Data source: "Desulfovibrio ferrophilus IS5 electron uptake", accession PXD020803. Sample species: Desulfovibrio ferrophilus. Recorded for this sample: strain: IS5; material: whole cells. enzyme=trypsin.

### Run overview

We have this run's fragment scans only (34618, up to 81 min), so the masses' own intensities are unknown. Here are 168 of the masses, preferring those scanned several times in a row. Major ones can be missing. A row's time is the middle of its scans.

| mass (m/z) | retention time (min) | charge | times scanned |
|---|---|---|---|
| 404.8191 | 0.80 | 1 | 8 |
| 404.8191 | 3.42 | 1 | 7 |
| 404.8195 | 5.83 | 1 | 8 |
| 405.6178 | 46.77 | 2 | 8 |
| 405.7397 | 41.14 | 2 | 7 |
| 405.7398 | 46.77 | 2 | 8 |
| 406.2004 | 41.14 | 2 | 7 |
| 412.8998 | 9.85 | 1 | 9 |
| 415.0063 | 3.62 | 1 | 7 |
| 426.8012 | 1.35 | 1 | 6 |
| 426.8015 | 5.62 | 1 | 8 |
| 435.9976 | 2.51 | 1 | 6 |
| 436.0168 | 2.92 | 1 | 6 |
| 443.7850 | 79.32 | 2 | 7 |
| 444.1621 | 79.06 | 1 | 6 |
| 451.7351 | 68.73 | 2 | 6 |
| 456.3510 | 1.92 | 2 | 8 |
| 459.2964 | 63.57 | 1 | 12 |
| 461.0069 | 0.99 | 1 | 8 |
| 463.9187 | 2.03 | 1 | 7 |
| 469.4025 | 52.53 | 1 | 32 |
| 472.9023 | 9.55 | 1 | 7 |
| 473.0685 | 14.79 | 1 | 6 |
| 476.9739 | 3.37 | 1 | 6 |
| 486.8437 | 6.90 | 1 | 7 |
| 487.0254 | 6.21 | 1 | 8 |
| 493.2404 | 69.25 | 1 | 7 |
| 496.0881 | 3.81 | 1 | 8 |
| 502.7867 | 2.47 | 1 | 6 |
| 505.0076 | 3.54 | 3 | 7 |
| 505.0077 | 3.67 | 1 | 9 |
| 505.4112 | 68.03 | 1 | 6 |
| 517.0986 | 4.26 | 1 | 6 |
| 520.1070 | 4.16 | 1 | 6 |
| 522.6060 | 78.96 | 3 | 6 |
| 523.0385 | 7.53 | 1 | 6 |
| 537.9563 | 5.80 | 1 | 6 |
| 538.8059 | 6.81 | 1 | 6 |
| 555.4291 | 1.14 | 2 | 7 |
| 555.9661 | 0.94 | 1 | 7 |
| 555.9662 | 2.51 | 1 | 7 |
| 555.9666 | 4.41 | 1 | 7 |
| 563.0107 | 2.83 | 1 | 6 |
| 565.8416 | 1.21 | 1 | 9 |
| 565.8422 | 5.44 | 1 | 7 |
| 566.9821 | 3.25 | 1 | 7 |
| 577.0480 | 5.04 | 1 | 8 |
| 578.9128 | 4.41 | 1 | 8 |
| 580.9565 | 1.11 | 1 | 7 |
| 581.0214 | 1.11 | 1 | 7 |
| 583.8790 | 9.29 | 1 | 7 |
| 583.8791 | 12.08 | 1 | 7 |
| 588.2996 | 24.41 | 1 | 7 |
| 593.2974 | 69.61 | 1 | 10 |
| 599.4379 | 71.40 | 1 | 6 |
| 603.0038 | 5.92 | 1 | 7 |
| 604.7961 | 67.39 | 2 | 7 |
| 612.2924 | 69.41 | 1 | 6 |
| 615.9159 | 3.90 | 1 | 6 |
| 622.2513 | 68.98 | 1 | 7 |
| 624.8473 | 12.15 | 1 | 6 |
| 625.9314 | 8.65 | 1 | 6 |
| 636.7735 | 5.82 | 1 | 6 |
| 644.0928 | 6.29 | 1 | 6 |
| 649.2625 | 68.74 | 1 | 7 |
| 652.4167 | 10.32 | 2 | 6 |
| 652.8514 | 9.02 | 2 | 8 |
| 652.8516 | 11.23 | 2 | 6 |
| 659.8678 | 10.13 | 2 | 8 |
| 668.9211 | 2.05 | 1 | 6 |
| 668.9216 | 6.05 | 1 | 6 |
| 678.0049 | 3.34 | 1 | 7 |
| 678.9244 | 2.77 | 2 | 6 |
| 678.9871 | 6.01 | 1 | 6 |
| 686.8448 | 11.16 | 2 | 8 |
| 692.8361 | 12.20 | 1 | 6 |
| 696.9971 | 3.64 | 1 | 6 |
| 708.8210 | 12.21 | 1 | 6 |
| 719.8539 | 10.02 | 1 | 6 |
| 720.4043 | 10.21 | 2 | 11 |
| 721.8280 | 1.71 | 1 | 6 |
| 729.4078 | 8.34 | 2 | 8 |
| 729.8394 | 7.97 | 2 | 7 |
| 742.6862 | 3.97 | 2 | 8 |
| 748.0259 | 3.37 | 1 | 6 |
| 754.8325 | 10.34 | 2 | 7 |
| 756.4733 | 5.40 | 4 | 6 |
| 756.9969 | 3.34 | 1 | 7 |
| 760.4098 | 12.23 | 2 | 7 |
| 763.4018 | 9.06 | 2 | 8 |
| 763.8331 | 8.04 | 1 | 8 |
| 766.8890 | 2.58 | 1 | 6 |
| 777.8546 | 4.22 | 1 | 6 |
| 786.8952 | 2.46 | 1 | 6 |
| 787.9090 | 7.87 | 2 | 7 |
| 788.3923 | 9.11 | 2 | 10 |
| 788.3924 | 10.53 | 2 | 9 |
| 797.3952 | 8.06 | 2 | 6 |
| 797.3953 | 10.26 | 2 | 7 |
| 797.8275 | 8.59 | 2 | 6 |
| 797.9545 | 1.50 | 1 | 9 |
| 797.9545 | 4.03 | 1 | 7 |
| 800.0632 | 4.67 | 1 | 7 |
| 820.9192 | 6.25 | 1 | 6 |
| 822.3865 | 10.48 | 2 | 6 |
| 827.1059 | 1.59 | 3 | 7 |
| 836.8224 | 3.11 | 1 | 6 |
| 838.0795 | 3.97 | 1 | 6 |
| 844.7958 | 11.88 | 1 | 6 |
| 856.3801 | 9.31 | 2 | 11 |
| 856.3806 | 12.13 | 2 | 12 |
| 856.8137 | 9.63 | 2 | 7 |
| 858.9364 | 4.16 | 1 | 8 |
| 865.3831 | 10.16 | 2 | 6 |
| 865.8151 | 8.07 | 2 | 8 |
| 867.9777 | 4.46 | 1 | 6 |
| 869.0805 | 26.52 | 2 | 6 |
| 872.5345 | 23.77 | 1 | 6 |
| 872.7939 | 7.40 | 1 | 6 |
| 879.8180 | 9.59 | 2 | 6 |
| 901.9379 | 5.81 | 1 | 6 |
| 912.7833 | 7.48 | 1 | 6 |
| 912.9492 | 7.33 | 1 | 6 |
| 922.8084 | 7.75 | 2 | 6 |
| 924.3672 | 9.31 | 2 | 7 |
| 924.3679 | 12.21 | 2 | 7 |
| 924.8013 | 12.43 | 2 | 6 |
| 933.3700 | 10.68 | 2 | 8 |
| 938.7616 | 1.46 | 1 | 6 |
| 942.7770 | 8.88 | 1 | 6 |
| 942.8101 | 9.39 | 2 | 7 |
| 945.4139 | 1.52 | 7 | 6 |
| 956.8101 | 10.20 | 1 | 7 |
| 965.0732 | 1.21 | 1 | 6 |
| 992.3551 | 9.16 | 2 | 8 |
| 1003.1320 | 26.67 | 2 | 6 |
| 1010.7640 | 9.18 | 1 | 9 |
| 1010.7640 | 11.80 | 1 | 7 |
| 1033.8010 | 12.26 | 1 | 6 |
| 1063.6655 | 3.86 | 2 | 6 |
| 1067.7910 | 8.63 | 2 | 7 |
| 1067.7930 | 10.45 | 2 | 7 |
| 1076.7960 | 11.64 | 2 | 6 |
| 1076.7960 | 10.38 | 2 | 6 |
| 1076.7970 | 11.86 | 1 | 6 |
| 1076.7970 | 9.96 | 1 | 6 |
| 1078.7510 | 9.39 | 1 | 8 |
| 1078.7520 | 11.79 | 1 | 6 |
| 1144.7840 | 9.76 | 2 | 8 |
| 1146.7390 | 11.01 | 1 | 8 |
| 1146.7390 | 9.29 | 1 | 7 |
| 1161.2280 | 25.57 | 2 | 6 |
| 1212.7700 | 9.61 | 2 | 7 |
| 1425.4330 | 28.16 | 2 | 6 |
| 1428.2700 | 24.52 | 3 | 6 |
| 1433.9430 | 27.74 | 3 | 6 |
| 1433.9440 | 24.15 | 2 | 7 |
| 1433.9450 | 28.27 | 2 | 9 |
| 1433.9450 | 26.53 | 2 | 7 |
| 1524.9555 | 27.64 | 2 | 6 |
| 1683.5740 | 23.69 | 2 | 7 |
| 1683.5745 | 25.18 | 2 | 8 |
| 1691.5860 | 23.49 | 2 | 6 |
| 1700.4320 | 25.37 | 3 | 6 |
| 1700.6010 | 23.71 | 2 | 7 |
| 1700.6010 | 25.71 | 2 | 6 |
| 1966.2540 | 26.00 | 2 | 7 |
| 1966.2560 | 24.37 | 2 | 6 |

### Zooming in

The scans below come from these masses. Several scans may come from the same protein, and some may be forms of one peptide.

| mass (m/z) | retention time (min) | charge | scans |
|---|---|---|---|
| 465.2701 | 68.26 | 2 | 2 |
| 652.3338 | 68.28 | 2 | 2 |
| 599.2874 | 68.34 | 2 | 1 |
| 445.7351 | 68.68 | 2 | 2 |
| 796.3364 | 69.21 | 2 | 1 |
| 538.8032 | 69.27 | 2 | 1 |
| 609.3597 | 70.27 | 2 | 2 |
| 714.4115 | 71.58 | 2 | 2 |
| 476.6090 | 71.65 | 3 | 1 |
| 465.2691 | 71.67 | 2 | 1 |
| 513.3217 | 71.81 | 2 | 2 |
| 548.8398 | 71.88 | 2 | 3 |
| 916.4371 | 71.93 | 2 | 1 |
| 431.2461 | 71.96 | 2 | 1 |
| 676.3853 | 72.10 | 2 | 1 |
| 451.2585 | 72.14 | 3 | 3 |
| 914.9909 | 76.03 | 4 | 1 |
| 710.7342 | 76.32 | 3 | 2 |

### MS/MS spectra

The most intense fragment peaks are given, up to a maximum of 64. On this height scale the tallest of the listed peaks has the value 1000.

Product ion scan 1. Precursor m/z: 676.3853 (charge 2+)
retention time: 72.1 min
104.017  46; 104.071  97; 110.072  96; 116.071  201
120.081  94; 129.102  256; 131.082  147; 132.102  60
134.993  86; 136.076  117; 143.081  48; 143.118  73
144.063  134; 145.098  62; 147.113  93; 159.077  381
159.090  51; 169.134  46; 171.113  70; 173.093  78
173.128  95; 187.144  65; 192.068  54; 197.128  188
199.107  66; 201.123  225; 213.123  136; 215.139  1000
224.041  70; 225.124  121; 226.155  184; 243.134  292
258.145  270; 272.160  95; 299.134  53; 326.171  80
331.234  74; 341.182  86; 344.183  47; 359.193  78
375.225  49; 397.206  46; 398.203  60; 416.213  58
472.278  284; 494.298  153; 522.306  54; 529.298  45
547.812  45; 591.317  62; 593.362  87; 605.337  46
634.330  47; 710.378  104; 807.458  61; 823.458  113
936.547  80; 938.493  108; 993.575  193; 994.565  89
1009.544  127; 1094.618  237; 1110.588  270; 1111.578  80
Ions assigned:
H immonium: 110.072
a2: 131.082
y1: 132.102
b2: 159.077
b3: 258.145
int(AVT): 272.160
b4-18: 341.182
b4: 359.193
y3: 375.225
b5-18: 398.203
b5: 416.213
y4: 472.278
b6: 529.298
y10(2+): 547.812
y5-18: 591.317
y6: 710.378
y7: 823.458
y8: 936.547
y9: 993.575
y10: 1094.618
Call: SAVTGIITHPKDI
Certainty: 99%

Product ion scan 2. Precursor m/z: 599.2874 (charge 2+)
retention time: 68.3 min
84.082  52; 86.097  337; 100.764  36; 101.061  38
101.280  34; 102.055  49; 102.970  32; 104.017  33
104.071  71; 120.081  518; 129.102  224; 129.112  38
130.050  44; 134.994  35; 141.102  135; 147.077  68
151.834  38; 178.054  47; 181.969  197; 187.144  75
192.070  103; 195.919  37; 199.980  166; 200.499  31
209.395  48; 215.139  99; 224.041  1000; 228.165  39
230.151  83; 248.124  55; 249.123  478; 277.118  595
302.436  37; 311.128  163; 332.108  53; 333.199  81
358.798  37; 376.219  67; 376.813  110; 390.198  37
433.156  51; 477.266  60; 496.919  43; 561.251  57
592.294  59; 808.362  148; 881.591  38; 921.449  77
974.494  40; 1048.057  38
Ions assigned:
K-17 immonium: 84.082
L/I immonium: 86.097
E immonium: 102.055
F immonium: 120.081
y1-17: 130.050
y1: 147.077
int(IT-28): 187.144
int(IT): 215.139
int(TK): 230.151
y2: 248.124
a2: 249.123
b2: 277.118
int(TDD): 332.108
y3: 376.219
b3: 390.198
int(TDDT): 433.156
y4: 477.266
y5: 592.294
y7: 808.362
y8: 921.449
Call: FEITDDTKTQ
Certainty: 99%

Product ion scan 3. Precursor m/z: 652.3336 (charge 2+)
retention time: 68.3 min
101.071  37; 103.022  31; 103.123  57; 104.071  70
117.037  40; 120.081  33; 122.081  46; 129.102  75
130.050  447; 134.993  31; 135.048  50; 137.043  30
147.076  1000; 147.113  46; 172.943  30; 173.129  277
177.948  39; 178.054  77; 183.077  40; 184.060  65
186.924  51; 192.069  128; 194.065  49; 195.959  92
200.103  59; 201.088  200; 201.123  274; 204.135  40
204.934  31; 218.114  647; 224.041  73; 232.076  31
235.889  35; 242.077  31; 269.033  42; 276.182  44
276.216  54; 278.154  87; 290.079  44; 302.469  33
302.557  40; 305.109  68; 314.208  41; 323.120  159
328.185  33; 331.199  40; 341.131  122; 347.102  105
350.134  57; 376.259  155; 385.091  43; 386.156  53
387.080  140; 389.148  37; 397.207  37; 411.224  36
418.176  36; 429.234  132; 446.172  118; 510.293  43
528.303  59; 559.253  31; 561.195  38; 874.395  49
Ions assigned:
Q immonium: 101.071
y1-17: 130.050
y1: 147.076
a2: 173.129
y2-18: 200.103
y2-17: 201.088
b2: 201.123
y2: 218.114
int(GC[+71.0371]): 232.076
int(C[+71.0371]D): 290.079
b3: 314.208
int(LDV): 328.185
y3: 331.199
int(GC[+71.0371]D): 347.102
int(C[+71.0371]DV): 389.148
b4-18: 411.224
b4: 429.234
int(DVGC[+71.0371]): 446.172
b5-18: 510.293
b5: 528.303
b8: 874.395
Call: SLLDVGC[+71.0371]DVIAQ
Certainty: 90%

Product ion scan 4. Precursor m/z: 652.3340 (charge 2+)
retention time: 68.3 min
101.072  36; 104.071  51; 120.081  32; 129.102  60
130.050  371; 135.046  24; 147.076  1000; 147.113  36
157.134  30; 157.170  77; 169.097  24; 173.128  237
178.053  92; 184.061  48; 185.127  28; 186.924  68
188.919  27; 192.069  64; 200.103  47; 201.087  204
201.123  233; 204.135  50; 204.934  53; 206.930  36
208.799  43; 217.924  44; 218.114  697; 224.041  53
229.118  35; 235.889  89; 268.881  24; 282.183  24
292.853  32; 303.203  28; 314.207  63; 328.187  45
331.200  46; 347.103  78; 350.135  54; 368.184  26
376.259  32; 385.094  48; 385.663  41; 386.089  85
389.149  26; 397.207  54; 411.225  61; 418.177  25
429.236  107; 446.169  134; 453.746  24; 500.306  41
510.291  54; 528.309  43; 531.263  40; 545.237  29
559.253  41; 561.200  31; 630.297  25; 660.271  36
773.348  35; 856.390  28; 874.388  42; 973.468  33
The same precursor as scan 3 and at about the same time. Shared peaks include that scan's b2, b3, b4, b5, b8, y1, y2 and y3.
Ions assigned:
Q immonium: 101.072
y1-17: 130.050
y1: 147.076
int(IA-28): 157.134
a2: 173.128
int(IA): 185.127
y2-18: 200.103
y2-17: 201.087
b2: 201.123
y2: 218.114
int(LD): 229.118
b3: 314.207
int(LDV): 328.187
y3: 331.200
int(GC[+71.0371]D): 347.103
int(C[+71.0371]DV): 389.149
b4-18: 411.225
b4: 429.236
int(DVGC[+71.0371]): 446.169
a5: 500.306
b5-18: 510.291
b5: 528.309
b8-18: 856.390
b8: 874.388
b9: 973.468
Call: SLLDVGC[+71.0371]DVIAQ
Certainty: 90%

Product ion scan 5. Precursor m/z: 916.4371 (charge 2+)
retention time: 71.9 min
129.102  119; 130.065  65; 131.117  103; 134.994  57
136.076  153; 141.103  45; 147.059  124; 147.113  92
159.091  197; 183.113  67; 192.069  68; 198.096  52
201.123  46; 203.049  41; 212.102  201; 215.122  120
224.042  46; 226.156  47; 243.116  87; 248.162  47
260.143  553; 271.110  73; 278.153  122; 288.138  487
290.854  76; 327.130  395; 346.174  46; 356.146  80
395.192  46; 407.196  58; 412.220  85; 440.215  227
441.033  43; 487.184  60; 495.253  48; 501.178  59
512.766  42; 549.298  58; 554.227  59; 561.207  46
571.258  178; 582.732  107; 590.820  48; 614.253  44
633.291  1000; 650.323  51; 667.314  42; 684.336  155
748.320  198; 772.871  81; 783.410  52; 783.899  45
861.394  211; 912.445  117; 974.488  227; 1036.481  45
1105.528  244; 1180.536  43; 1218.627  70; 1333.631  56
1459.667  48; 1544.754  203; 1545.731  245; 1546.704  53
Ions assigned:
y1-18: 129.102
y1: 147.113
int(PN): 212.102
a2: 260.143
y2: 278.153
b2: 288.138
int(PND): 327.130
int(PEE): 356.146
y3: 407.196
int(PNDL): 440.215
int(PEEM): 487.184
int(C[+71.0371]PND): 501.178
int(PNDLM): 571.258
y5: 633.291
int(PNDLMI): 684.336
y6: 748.320
y13(2+): 772.871
y7: 861.394
y8: 974.488
y9: 1105.528
y11: 1333.631
Call: IC[+71.0371]PNDLMILDPEEMK
Certainty: 90%

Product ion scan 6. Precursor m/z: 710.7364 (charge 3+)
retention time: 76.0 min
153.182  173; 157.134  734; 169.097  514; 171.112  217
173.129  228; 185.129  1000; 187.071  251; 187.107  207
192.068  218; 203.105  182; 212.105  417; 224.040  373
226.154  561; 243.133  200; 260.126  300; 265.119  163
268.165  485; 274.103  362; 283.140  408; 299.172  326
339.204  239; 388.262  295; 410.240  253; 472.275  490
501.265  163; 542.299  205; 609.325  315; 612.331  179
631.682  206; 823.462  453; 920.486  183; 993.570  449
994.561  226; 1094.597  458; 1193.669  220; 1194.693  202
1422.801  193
Compared with scan 1, the neutral mass is about 778.43 Da heavier. Shared peaks include that scan's y4, y7 and y9.
Ions assigned:
a2: 157.134
b2: 185.129
int(PAV): 268.165
int(ANP): 283.140
b3: 299.172
int(PAVA): 339.204
int(PAVAA): 410.240
y4: 472.275
y5: 609.325
y7: 823.462
b11-17: 920.486
y9: 993.570
y11: 1193.669
y14: 1422.801
Call: LANPAVAAASAVTGIITHPKDI
Certainty: 90%

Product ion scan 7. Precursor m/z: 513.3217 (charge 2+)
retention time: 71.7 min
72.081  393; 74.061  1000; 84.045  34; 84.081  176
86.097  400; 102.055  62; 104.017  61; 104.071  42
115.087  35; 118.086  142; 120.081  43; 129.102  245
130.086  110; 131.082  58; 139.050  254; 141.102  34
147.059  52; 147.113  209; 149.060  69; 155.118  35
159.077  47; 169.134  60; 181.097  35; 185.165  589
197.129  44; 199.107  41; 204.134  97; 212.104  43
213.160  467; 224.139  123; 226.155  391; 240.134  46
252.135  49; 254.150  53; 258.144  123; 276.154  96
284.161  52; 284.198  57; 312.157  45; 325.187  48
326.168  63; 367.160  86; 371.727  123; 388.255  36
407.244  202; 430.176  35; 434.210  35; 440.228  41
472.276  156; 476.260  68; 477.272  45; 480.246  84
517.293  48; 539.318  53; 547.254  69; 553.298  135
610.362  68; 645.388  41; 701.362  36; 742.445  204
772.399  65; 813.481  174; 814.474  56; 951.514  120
Ions assigned:
V immonium: 72.081
E-18 immonium: 84.045
K-17 immonium: 84.081
L/I immonium: 86.097
E immonium: 102.055
y1-18: 129.102
y1-17: 130.086
y1: 147.113
a2: 185.165
y2: 204.134
b2: 213.160
b3: 284.198
y7(2+): 371.727
y4: 388.255
y8(2+): 407.244
y5: 517.293
int(PKEAL): 539.318
y6: 645.388
y7: 742.445
y8: 813.481
Call: LVAPKEALGK
Certainty: 99%

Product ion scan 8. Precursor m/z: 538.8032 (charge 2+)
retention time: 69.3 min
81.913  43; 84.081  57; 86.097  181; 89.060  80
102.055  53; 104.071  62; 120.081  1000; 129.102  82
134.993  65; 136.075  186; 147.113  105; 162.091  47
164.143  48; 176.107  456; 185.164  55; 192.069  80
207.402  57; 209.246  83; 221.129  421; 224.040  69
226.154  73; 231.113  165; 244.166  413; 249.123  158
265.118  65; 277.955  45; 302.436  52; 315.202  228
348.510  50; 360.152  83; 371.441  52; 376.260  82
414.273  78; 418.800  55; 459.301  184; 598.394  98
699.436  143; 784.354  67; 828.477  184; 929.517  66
Ions assigned:
K-17 immonium: 84.081
L/I immonium: 86.097
E immonium: 102.055
F immonium: 120.081
y1-18: 129.102
y1: 147.113
a2: 221.129
y2-18: 226.154
b2-18: 231.113
y2: 244.166
b2: 249.123
y3: 315.202
b3-18: 360.152
y4: 414.273
y6: 598.394
y7: 699.436
y8: 828.477
y9: 929.517
Call: FTETALVAPK
Certainty: 99%

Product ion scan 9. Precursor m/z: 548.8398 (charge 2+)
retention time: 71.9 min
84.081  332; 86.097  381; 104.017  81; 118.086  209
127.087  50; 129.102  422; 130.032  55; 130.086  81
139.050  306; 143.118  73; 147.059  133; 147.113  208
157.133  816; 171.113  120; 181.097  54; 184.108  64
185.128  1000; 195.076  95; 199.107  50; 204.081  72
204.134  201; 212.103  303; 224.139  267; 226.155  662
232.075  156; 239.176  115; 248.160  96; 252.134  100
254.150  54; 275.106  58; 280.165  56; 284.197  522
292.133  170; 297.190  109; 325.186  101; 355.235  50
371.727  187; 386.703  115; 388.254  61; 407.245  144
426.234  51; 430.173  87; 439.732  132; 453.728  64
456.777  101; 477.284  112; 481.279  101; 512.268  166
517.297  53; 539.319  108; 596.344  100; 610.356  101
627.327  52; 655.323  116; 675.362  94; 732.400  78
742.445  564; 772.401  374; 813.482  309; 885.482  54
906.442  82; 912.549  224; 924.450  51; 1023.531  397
Relative to scan 7, the neutral mass is about 71.04 Da heavier. Recurring here: that scan's y1, y2, y4, y5, y7, y7(2+), y8 and y8(2+). Shifted by that mass: that scan's b2 to 284.197 (b3 here), b3 to 355.235 (b4 here).
Ions assigned:
K-17 immonium: 84.081
L/I immonium: 86.097
y1-18: 129.102
y1-17: 130.086
int(VA-28): 143.118
y1: 147.113
a2: 157.133
int(VA): 171.113
b2: 185.128
y2: 204.134
int(PK): 226.155
b3: 284.197
int(APK): 297.190
b4: 355.235
y7(2+): 371.727
y4: 388.254
y8(2+): 407.245
int(APKE): 426.234
y9(2+): 456.777
y5: 517.297
int(PKEAL): 539.319
int(PKEALG): 596.344
y7: 742.445
y8: 813.482
y9: 912.549
Call: ALVAPKEALGK
Certainty: 99%

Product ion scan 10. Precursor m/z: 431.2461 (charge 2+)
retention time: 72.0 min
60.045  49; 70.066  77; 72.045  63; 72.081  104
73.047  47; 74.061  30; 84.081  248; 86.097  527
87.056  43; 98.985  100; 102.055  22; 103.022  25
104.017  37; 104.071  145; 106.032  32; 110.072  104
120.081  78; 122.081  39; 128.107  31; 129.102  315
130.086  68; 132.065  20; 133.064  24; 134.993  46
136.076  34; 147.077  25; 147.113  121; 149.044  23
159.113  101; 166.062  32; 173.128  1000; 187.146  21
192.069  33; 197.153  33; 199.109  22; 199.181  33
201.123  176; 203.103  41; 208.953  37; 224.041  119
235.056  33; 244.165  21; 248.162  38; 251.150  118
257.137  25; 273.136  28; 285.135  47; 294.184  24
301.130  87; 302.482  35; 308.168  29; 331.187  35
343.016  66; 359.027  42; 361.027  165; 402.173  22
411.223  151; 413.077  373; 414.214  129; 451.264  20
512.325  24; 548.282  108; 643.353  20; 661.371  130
Ions assigned:
a1: 60.045
T immonium: 74.061
K-17 immonium: 84.081
L/I immonium: 86.097
H immonium: 110.072
y1-18: 129.102
y1-17: 130.086
Y immonium: 136.076
y1: 147.113
a2: 173.128
b2: 201.123
y2: 248.162
int(IH): 251.150
int(HY-28): 273.136
int(HY): 301.130
y5(2+): 331.187
y3: 411.223
int(IHY): 414.214
b4: 451.264
y4: 548.282
y5-18: 643.353
y5: 661.371
Call: SIIHYTK
Certainty: 95%

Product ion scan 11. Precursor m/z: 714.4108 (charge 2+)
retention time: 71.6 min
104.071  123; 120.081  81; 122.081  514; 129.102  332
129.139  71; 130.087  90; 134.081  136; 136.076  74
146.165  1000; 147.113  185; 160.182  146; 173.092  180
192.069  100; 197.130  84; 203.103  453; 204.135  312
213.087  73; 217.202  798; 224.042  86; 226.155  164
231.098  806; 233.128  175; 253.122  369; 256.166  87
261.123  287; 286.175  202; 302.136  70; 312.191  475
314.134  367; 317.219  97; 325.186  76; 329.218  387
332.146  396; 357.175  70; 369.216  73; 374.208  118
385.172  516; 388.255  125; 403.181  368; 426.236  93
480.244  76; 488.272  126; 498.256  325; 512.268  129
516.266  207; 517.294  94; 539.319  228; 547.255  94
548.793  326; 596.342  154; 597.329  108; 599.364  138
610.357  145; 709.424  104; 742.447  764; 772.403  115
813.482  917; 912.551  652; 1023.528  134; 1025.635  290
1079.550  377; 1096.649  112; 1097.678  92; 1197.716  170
Against scan 9, this peptide measures about 331.14 Da heavier. Shared peaks include that scan's y1, y2, y4, y5, y7, y8 and y9. Moved by the same mass: that scan's b2 to 516.266 (b5 here).
Ions assigned:
y1-18: 129.102
y1-17: 130.087
y1: 147.113
int(TA): 173.092
a2: 203.103
y2: 204.135
b2-18: 213.087
int(PK): 226.155
b2: 231.098
int(TAL): 286.175
int(ETA): 302.136
b3-18: 314.134
y3: 317.219
b3: 332.146
b4-18: 385.172
y4: 388.255
b4: 403.181
int(APKE): 426.236
a5: 488.272
b5-18: 498.256
b10-17(2+): 512.268
b5: 516.266
y5: 517.294
int(PKEAL): 539.319
int(PKEALG): 596.342
b6-18: 597.329
y12(2+): 599.364
y7: 742.447
y8: 813.482
y9: 912.551
b10-17: 1023.528
y10: 1025.635
y12: 1197.716
Call: TETALVAPKEALGK
Certainty: 99%

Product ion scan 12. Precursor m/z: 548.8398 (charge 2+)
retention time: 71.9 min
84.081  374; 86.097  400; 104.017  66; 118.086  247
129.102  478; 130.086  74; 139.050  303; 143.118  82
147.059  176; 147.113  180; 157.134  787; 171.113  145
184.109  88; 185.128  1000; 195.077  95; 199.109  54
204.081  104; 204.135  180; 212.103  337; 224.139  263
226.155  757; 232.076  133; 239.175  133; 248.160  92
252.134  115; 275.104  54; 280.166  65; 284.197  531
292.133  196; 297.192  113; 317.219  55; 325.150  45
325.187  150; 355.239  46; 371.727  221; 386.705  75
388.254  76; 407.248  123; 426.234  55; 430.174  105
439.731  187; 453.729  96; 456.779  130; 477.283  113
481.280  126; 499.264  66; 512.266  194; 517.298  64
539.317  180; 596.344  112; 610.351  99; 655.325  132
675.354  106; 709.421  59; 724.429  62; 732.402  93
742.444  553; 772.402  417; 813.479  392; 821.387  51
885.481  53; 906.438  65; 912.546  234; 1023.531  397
Same precursor as scan 9 and at about the same time. Recurring here: that scan's y4, y5, y7, y7(2+), y8, y8(2+), y9 and y9(2+).
Ions assigned:
K-17 immonium: 84.081
L/I immonium: 86.097
y1-18: 129.102
y1-17: 130.086
int(VA-28): 143.118
y1: 147.113
a2: 157.134
int(VA): 171.113
b2: 185.128
y2: 204.135
int(PK): 226.155
b3: 284.197
int(APK): 297.192
y3: 317.219
b4: 355.239
y7(2+): 371.727
y4: 388.254
y8(2+): 407.248
int(APKE): 426.234
y9(2+): 456.779
y5: 517.298
int(PKEAL): 539.317
int(PKEALG): 596.344
b7: 709.421
y7-18: 724.429
y7: 742.444
y8: 813.479
y9: 912.546
Call: ALVAPKEALGK
Certainty: 99%

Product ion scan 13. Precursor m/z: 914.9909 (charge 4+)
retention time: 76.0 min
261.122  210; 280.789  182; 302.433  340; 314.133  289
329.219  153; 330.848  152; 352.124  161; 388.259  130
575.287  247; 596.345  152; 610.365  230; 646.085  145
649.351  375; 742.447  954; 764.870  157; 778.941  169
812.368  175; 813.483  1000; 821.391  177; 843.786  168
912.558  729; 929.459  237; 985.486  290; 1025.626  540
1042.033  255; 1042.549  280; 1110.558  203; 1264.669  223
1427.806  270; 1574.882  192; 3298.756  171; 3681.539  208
Relative to scan 11, the neutral mass is about 2229.13 Da heavier. Shared peaks include scan 11's y4, y7, y8, y9 and y10.
Ions assigned:
int(PY): 261.122
b3: 329.219
y4: 388.259
int(PKEALG): 596.345
y7: 742.447
y15-18(2+): 778.941
y8: 813.483
y9: 912.558
b18(2+): 985.486
y10: 1025.626
b19(2+): 1042.033
y24(2+): 1264.669
y14: 1427.806
y15: 1574.882
Call: SIKPYEGKPEPGDIESELLFTETALVAPKEALGK
Certainty: 90%

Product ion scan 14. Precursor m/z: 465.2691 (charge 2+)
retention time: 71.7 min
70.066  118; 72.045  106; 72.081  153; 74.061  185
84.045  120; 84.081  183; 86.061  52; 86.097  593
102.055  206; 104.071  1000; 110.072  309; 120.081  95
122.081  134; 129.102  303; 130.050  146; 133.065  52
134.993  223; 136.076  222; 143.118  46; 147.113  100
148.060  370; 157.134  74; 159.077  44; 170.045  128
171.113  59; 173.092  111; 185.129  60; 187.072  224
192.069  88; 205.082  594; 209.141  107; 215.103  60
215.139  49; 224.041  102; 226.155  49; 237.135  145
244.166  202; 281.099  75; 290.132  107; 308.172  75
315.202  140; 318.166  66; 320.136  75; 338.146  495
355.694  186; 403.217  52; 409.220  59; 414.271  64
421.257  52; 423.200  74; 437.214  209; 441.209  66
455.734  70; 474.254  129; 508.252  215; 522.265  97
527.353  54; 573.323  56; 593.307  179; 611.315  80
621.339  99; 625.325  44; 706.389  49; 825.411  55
Compared with scan 8, the neutral mass is about 147.07 Da lighter. Shared peaks include that scan's y1, y2, y3 and y4.
Ions assigned:
P immonium: 70.066
V immonium: 72.081
a1: 74.061
E-18 immonium: 84.045
K-17 immonium: 84.081
L/I immonium: 86.097
E immonium: 102.055
y1-18: 129.102
y1: 147.113
y2-18: 226.155
y2: 244.166
y3: 315.202
y4: 414.271
y5: 527.353
Call: TETALVAPK
Certainty: 85%

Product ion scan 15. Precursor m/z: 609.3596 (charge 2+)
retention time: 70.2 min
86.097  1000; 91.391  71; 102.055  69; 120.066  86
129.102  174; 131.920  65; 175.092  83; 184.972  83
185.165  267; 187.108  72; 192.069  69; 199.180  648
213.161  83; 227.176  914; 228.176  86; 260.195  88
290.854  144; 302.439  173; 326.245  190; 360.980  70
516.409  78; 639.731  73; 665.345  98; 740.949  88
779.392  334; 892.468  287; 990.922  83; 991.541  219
Ions assigned:
L/I immonium: 86.097
y1-18: 129.102
int(LV-28): 185.165
a2: 199.180
int(LV): 213.161
b2: 227.176
y2: 260.195
b3: 326.245
y7: 665.345
y8: 779.392
y9: 892.468
y10: 991.541
Call: ILVINSGSSSIK
Certainty: 90%

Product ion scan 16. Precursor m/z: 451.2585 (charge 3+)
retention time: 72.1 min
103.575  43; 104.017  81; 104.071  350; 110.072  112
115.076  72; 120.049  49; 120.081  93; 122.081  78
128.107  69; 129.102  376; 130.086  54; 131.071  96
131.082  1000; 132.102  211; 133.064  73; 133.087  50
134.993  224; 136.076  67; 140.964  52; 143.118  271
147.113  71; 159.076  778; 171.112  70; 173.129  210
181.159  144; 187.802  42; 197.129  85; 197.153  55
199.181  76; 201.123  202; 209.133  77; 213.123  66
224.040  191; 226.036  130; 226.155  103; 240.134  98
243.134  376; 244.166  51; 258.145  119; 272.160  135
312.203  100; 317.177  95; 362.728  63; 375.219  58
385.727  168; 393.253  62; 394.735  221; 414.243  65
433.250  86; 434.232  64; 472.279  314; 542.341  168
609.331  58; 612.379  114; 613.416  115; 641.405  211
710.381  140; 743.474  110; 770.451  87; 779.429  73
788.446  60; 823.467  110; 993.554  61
Same neutral mass as scan 1, at another charge and at about the same time. Recurring here: scan 1's b2, b3, y1, y3, y4, y6 and y7.
Ions assigned:
H immonium: 110.072
a2: 131.082
y1: 132.102
b2: 159.076
b3-18: 240.134
b3: 258.145
int(AVT): 272.160
y3: 375.219
y4: 472.279
y5: 609.331
y6: 710.381
y7: 823.467
Call: SAVTGIITHPKDI
Certainty: 99%

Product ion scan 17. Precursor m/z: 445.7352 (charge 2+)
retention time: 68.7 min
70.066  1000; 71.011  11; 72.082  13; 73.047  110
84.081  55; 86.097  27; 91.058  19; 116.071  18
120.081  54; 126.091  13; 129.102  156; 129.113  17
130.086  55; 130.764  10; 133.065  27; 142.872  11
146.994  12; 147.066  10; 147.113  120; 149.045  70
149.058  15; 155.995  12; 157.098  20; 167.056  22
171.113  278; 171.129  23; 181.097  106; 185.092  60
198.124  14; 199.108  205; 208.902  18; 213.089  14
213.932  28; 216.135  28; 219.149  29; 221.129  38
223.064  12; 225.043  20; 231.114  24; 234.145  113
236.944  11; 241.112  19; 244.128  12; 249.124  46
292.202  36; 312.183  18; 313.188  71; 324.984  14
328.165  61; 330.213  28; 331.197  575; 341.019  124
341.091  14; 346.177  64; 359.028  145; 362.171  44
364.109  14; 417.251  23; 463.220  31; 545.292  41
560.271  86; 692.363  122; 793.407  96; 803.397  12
Ions assigned:
P immonium: 70.066
V immonium: 72.082
K-17 immonium: 84.081
F immonium: 120.081
y1-18: 129.102
y1-17: 130.086
y1: 147.113
int(PS-28): 157.098
a2: 171.113
b2-18: 181.097
int(PS): 185.092
b2: 199.108
y2-18: 216.135
int(TF-28): 221.129
int(TF-18): 231.114
y2: 234.145
int(TF): 249.124
y3-18: 313.188
b3-18: 328.165
y3: 331.197
b3: 346.177
int(FVD): 362.171
int(TFVD): 463.220
y5: 545.292
b5: 560.271
y6: 692.363
y7: 793.407
Call: PTFVDPSK
Certainty: 99%

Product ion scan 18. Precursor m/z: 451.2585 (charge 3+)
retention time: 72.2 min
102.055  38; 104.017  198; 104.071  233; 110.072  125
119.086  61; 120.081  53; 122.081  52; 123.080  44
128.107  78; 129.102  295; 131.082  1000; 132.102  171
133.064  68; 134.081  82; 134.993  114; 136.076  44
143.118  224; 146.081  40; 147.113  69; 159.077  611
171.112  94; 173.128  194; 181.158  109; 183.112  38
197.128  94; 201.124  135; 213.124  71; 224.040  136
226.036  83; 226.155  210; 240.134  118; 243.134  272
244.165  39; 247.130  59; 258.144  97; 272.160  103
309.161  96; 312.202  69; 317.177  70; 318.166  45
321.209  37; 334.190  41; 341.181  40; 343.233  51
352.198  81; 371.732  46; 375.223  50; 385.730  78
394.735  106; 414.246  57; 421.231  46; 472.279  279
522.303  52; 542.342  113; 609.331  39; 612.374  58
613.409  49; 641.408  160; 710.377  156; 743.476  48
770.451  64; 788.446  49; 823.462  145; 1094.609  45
The same precursor as scan 16 and at about the same time. The peaks in common include that scan's b2, b3, y1, y3, y4, y5, y6 and y7.
Ions assigned:
H immonium: 110.072
a2: 131.082
y1: 132.102
b2: 159.077
b3-18: 240.134
y2: 247.130
b3: 258.144
int(AVT): 272.160
b4-18: 341.181
int(ITH): 352.198
y3: 375.223
y4: 472.279
y5: 609.331
y6: 710.377
y7: 823.462
y10: 1094.609
Call: SAVTGIITHPKDI
Certainty: 99%

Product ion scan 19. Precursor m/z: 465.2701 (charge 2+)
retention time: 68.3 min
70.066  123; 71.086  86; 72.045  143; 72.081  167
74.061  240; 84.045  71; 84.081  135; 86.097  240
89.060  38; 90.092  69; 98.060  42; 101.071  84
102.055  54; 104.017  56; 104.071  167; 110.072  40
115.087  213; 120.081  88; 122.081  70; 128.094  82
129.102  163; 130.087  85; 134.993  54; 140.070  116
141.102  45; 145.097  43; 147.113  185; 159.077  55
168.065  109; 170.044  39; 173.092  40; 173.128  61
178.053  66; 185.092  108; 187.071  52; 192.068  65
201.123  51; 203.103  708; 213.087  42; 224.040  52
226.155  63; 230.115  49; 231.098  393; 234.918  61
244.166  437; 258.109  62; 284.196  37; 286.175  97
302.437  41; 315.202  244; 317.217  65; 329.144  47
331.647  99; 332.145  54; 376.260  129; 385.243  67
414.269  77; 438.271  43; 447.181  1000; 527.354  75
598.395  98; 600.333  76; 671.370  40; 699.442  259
The same precursor as scan 14, but 3 min earlier. Shared peaks include scan 14's y1, y2, y3, y4 and y5.
Ions assigned:
P immonium: 70.066
V immonium: 72.081
a1: 74.061
E-18 immonium: 84.045
K-17 immonium: 84.081
L/I immonium: 86.097
E immonium: 102.055
y1-18: 129.102
y1-17: 130.087
int(TA-28): 145.097
y1: 147.113
int(TA): 173.092
a2: 203.103
b2-18: 213.087
y2-18: 226.155
b2: 231.098
y2: 244.166
int(ALV): 284.196
int(TAL): 286.175
y3: 315.202
b3: 332.145
int(TALV): 385.243
y4: 414.269
y5: 527.354
y6: 598.395
y7: 699.442
Call: TETALVAPK
Certainty: 99%

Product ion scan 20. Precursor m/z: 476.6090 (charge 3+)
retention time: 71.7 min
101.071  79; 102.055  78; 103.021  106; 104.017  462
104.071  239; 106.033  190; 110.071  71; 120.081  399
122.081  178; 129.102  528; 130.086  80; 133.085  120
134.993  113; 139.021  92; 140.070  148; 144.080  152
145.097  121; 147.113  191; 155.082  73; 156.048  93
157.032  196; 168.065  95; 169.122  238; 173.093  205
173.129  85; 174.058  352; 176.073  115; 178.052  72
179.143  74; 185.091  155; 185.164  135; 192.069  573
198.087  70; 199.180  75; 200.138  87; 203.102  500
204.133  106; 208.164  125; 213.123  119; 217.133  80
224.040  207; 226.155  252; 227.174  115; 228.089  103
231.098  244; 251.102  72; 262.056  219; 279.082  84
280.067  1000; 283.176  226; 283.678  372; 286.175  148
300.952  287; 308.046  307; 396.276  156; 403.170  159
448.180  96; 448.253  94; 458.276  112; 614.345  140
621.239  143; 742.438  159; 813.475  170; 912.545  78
The same neutral mass as scan 11, at another charge and at about the same time. The peaks in common include that scan's b2, y1, y2, y7, y8 and y9.
Ions assigned:
E immonium: 102.055
y1-18: 129.102
y1-17: 130.086
y1: 147.113
a2: 203.102
y2: 204.133
b2: 231.098
y7: 742.438
y8: 813.475
y9: 912.545
Call: TETALVAPKEALGK
Certainty: 80%

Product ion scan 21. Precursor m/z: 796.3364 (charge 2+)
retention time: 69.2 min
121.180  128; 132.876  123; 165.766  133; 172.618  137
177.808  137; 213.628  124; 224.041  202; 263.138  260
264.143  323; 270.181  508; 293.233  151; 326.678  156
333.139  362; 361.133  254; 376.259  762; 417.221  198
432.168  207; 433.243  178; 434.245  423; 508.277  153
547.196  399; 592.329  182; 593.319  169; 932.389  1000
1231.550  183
Ions assigned:
a2: 333.139
b2: 361.133
y4: 417.221
b3: 432.168
b4: 547.196
y8: 932.389
Call: C[+71.0371]WADIPC[+71.0371]EDGANR
Certainty: 90%

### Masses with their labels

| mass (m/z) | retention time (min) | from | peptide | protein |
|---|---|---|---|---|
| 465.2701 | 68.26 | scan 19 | TETALVAPK | Dissimilatory adenylylsulfate reductase beta subunit (A0A2Z6AZT1) |
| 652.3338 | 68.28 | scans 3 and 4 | SLLDVGC[+71.0371]DVIAQ | Basic membrane lipoprotein (A0A2Z6AUW4) |
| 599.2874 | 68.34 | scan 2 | FEITDDTKTQ | Dissimilatory adenylylsulfate reductase beta subunit (A0A2Z6AZT1) |
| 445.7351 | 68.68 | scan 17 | PTFVDPSK | Dissimilatory adenylylsulfate reductase beta subunit (A0A2Z6AZT1) |
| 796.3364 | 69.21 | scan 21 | C[+71.0371]WADIPC[+71.0371]EDGANR | Dissimilatory adenylylsulfate reductase beta subunit (A0A2Z6AZT1) |
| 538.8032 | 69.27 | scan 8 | FTETALVAPK | Dissimilatory adenylylsulfate reductase beta subunit (A0A2Z6AZT1) |
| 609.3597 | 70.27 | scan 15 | ILVINSGSSSIK | ackA |
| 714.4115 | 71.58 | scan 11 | TETALVAPKEALGK | Dissimilatory adenylylsulfate reductase beta subunit (A0A2Z6AZT1) |
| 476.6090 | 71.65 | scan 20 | TETALVAPKEALGK (uncertain) | Dissimilatory adenylylsulfate reductase beta subunit (A0A2Z6AZT1), if the peptide is right |
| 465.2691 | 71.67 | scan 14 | TETALVAPK | Dissimilatory adenylylsulfate reductase beta subunit (A0A2Z6AZT1) |
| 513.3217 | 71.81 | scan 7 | LVAPKEALGK | Dissimilatory adenylylsulfate reductase beta subunit (A0A2Z6AZT1) |
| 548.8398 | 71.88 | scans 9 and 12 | ALVAPKEALGK | Dissimilatory adenylylsulfate reductase beta subunit (A0A2Z6AZT1) |
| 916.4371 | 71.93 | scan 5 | IC[+71.0371]PNDLMILDPEEMK | Dissimilatory adenylylsulfate reductase beta subunit (A0A2Z6AZT1) |
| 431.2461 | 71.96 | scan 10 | SIIHYTK | ABC-type Co2+ transport system, periplasmic component (A0A2Z6AYC2) |
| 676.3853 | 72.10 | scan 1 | SAVTGIITHPKDI | leuC |
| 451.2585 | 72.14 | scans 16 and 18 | SAVTGIITHPKDI | leuC |
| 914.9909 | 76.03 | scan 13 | SIKPYEGKPEPGDIESELLFTETALVAPKEALGK | Dissimilatory adenylylsulfate reductase beta subunit (A0A2Z6AZT1) |
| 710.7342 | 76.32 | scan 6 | LANPAVAAASAVTGIITHPKDI | leuC |

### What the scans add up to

- Scans 1, 6, 16 and 18: 2 peptides of 3-isopropylmalate dehydratase large subunit (leuC, A0A2Z6AYN1). These scans cover residues 398-419 of its 419 residues.
- Scans 2, 5, 7, 8, 9, 11, 12, 13, 14, 17, 19 and 21: 10 peptides of Dissimilatory adenylylsulfate reductase beta subunit (DFE_2055, A0A2Z6AZT1). These scans cover residues 2-9, 24-38, 111-144 and 146-168 of its 168 residues. Scan 20 may belong here too.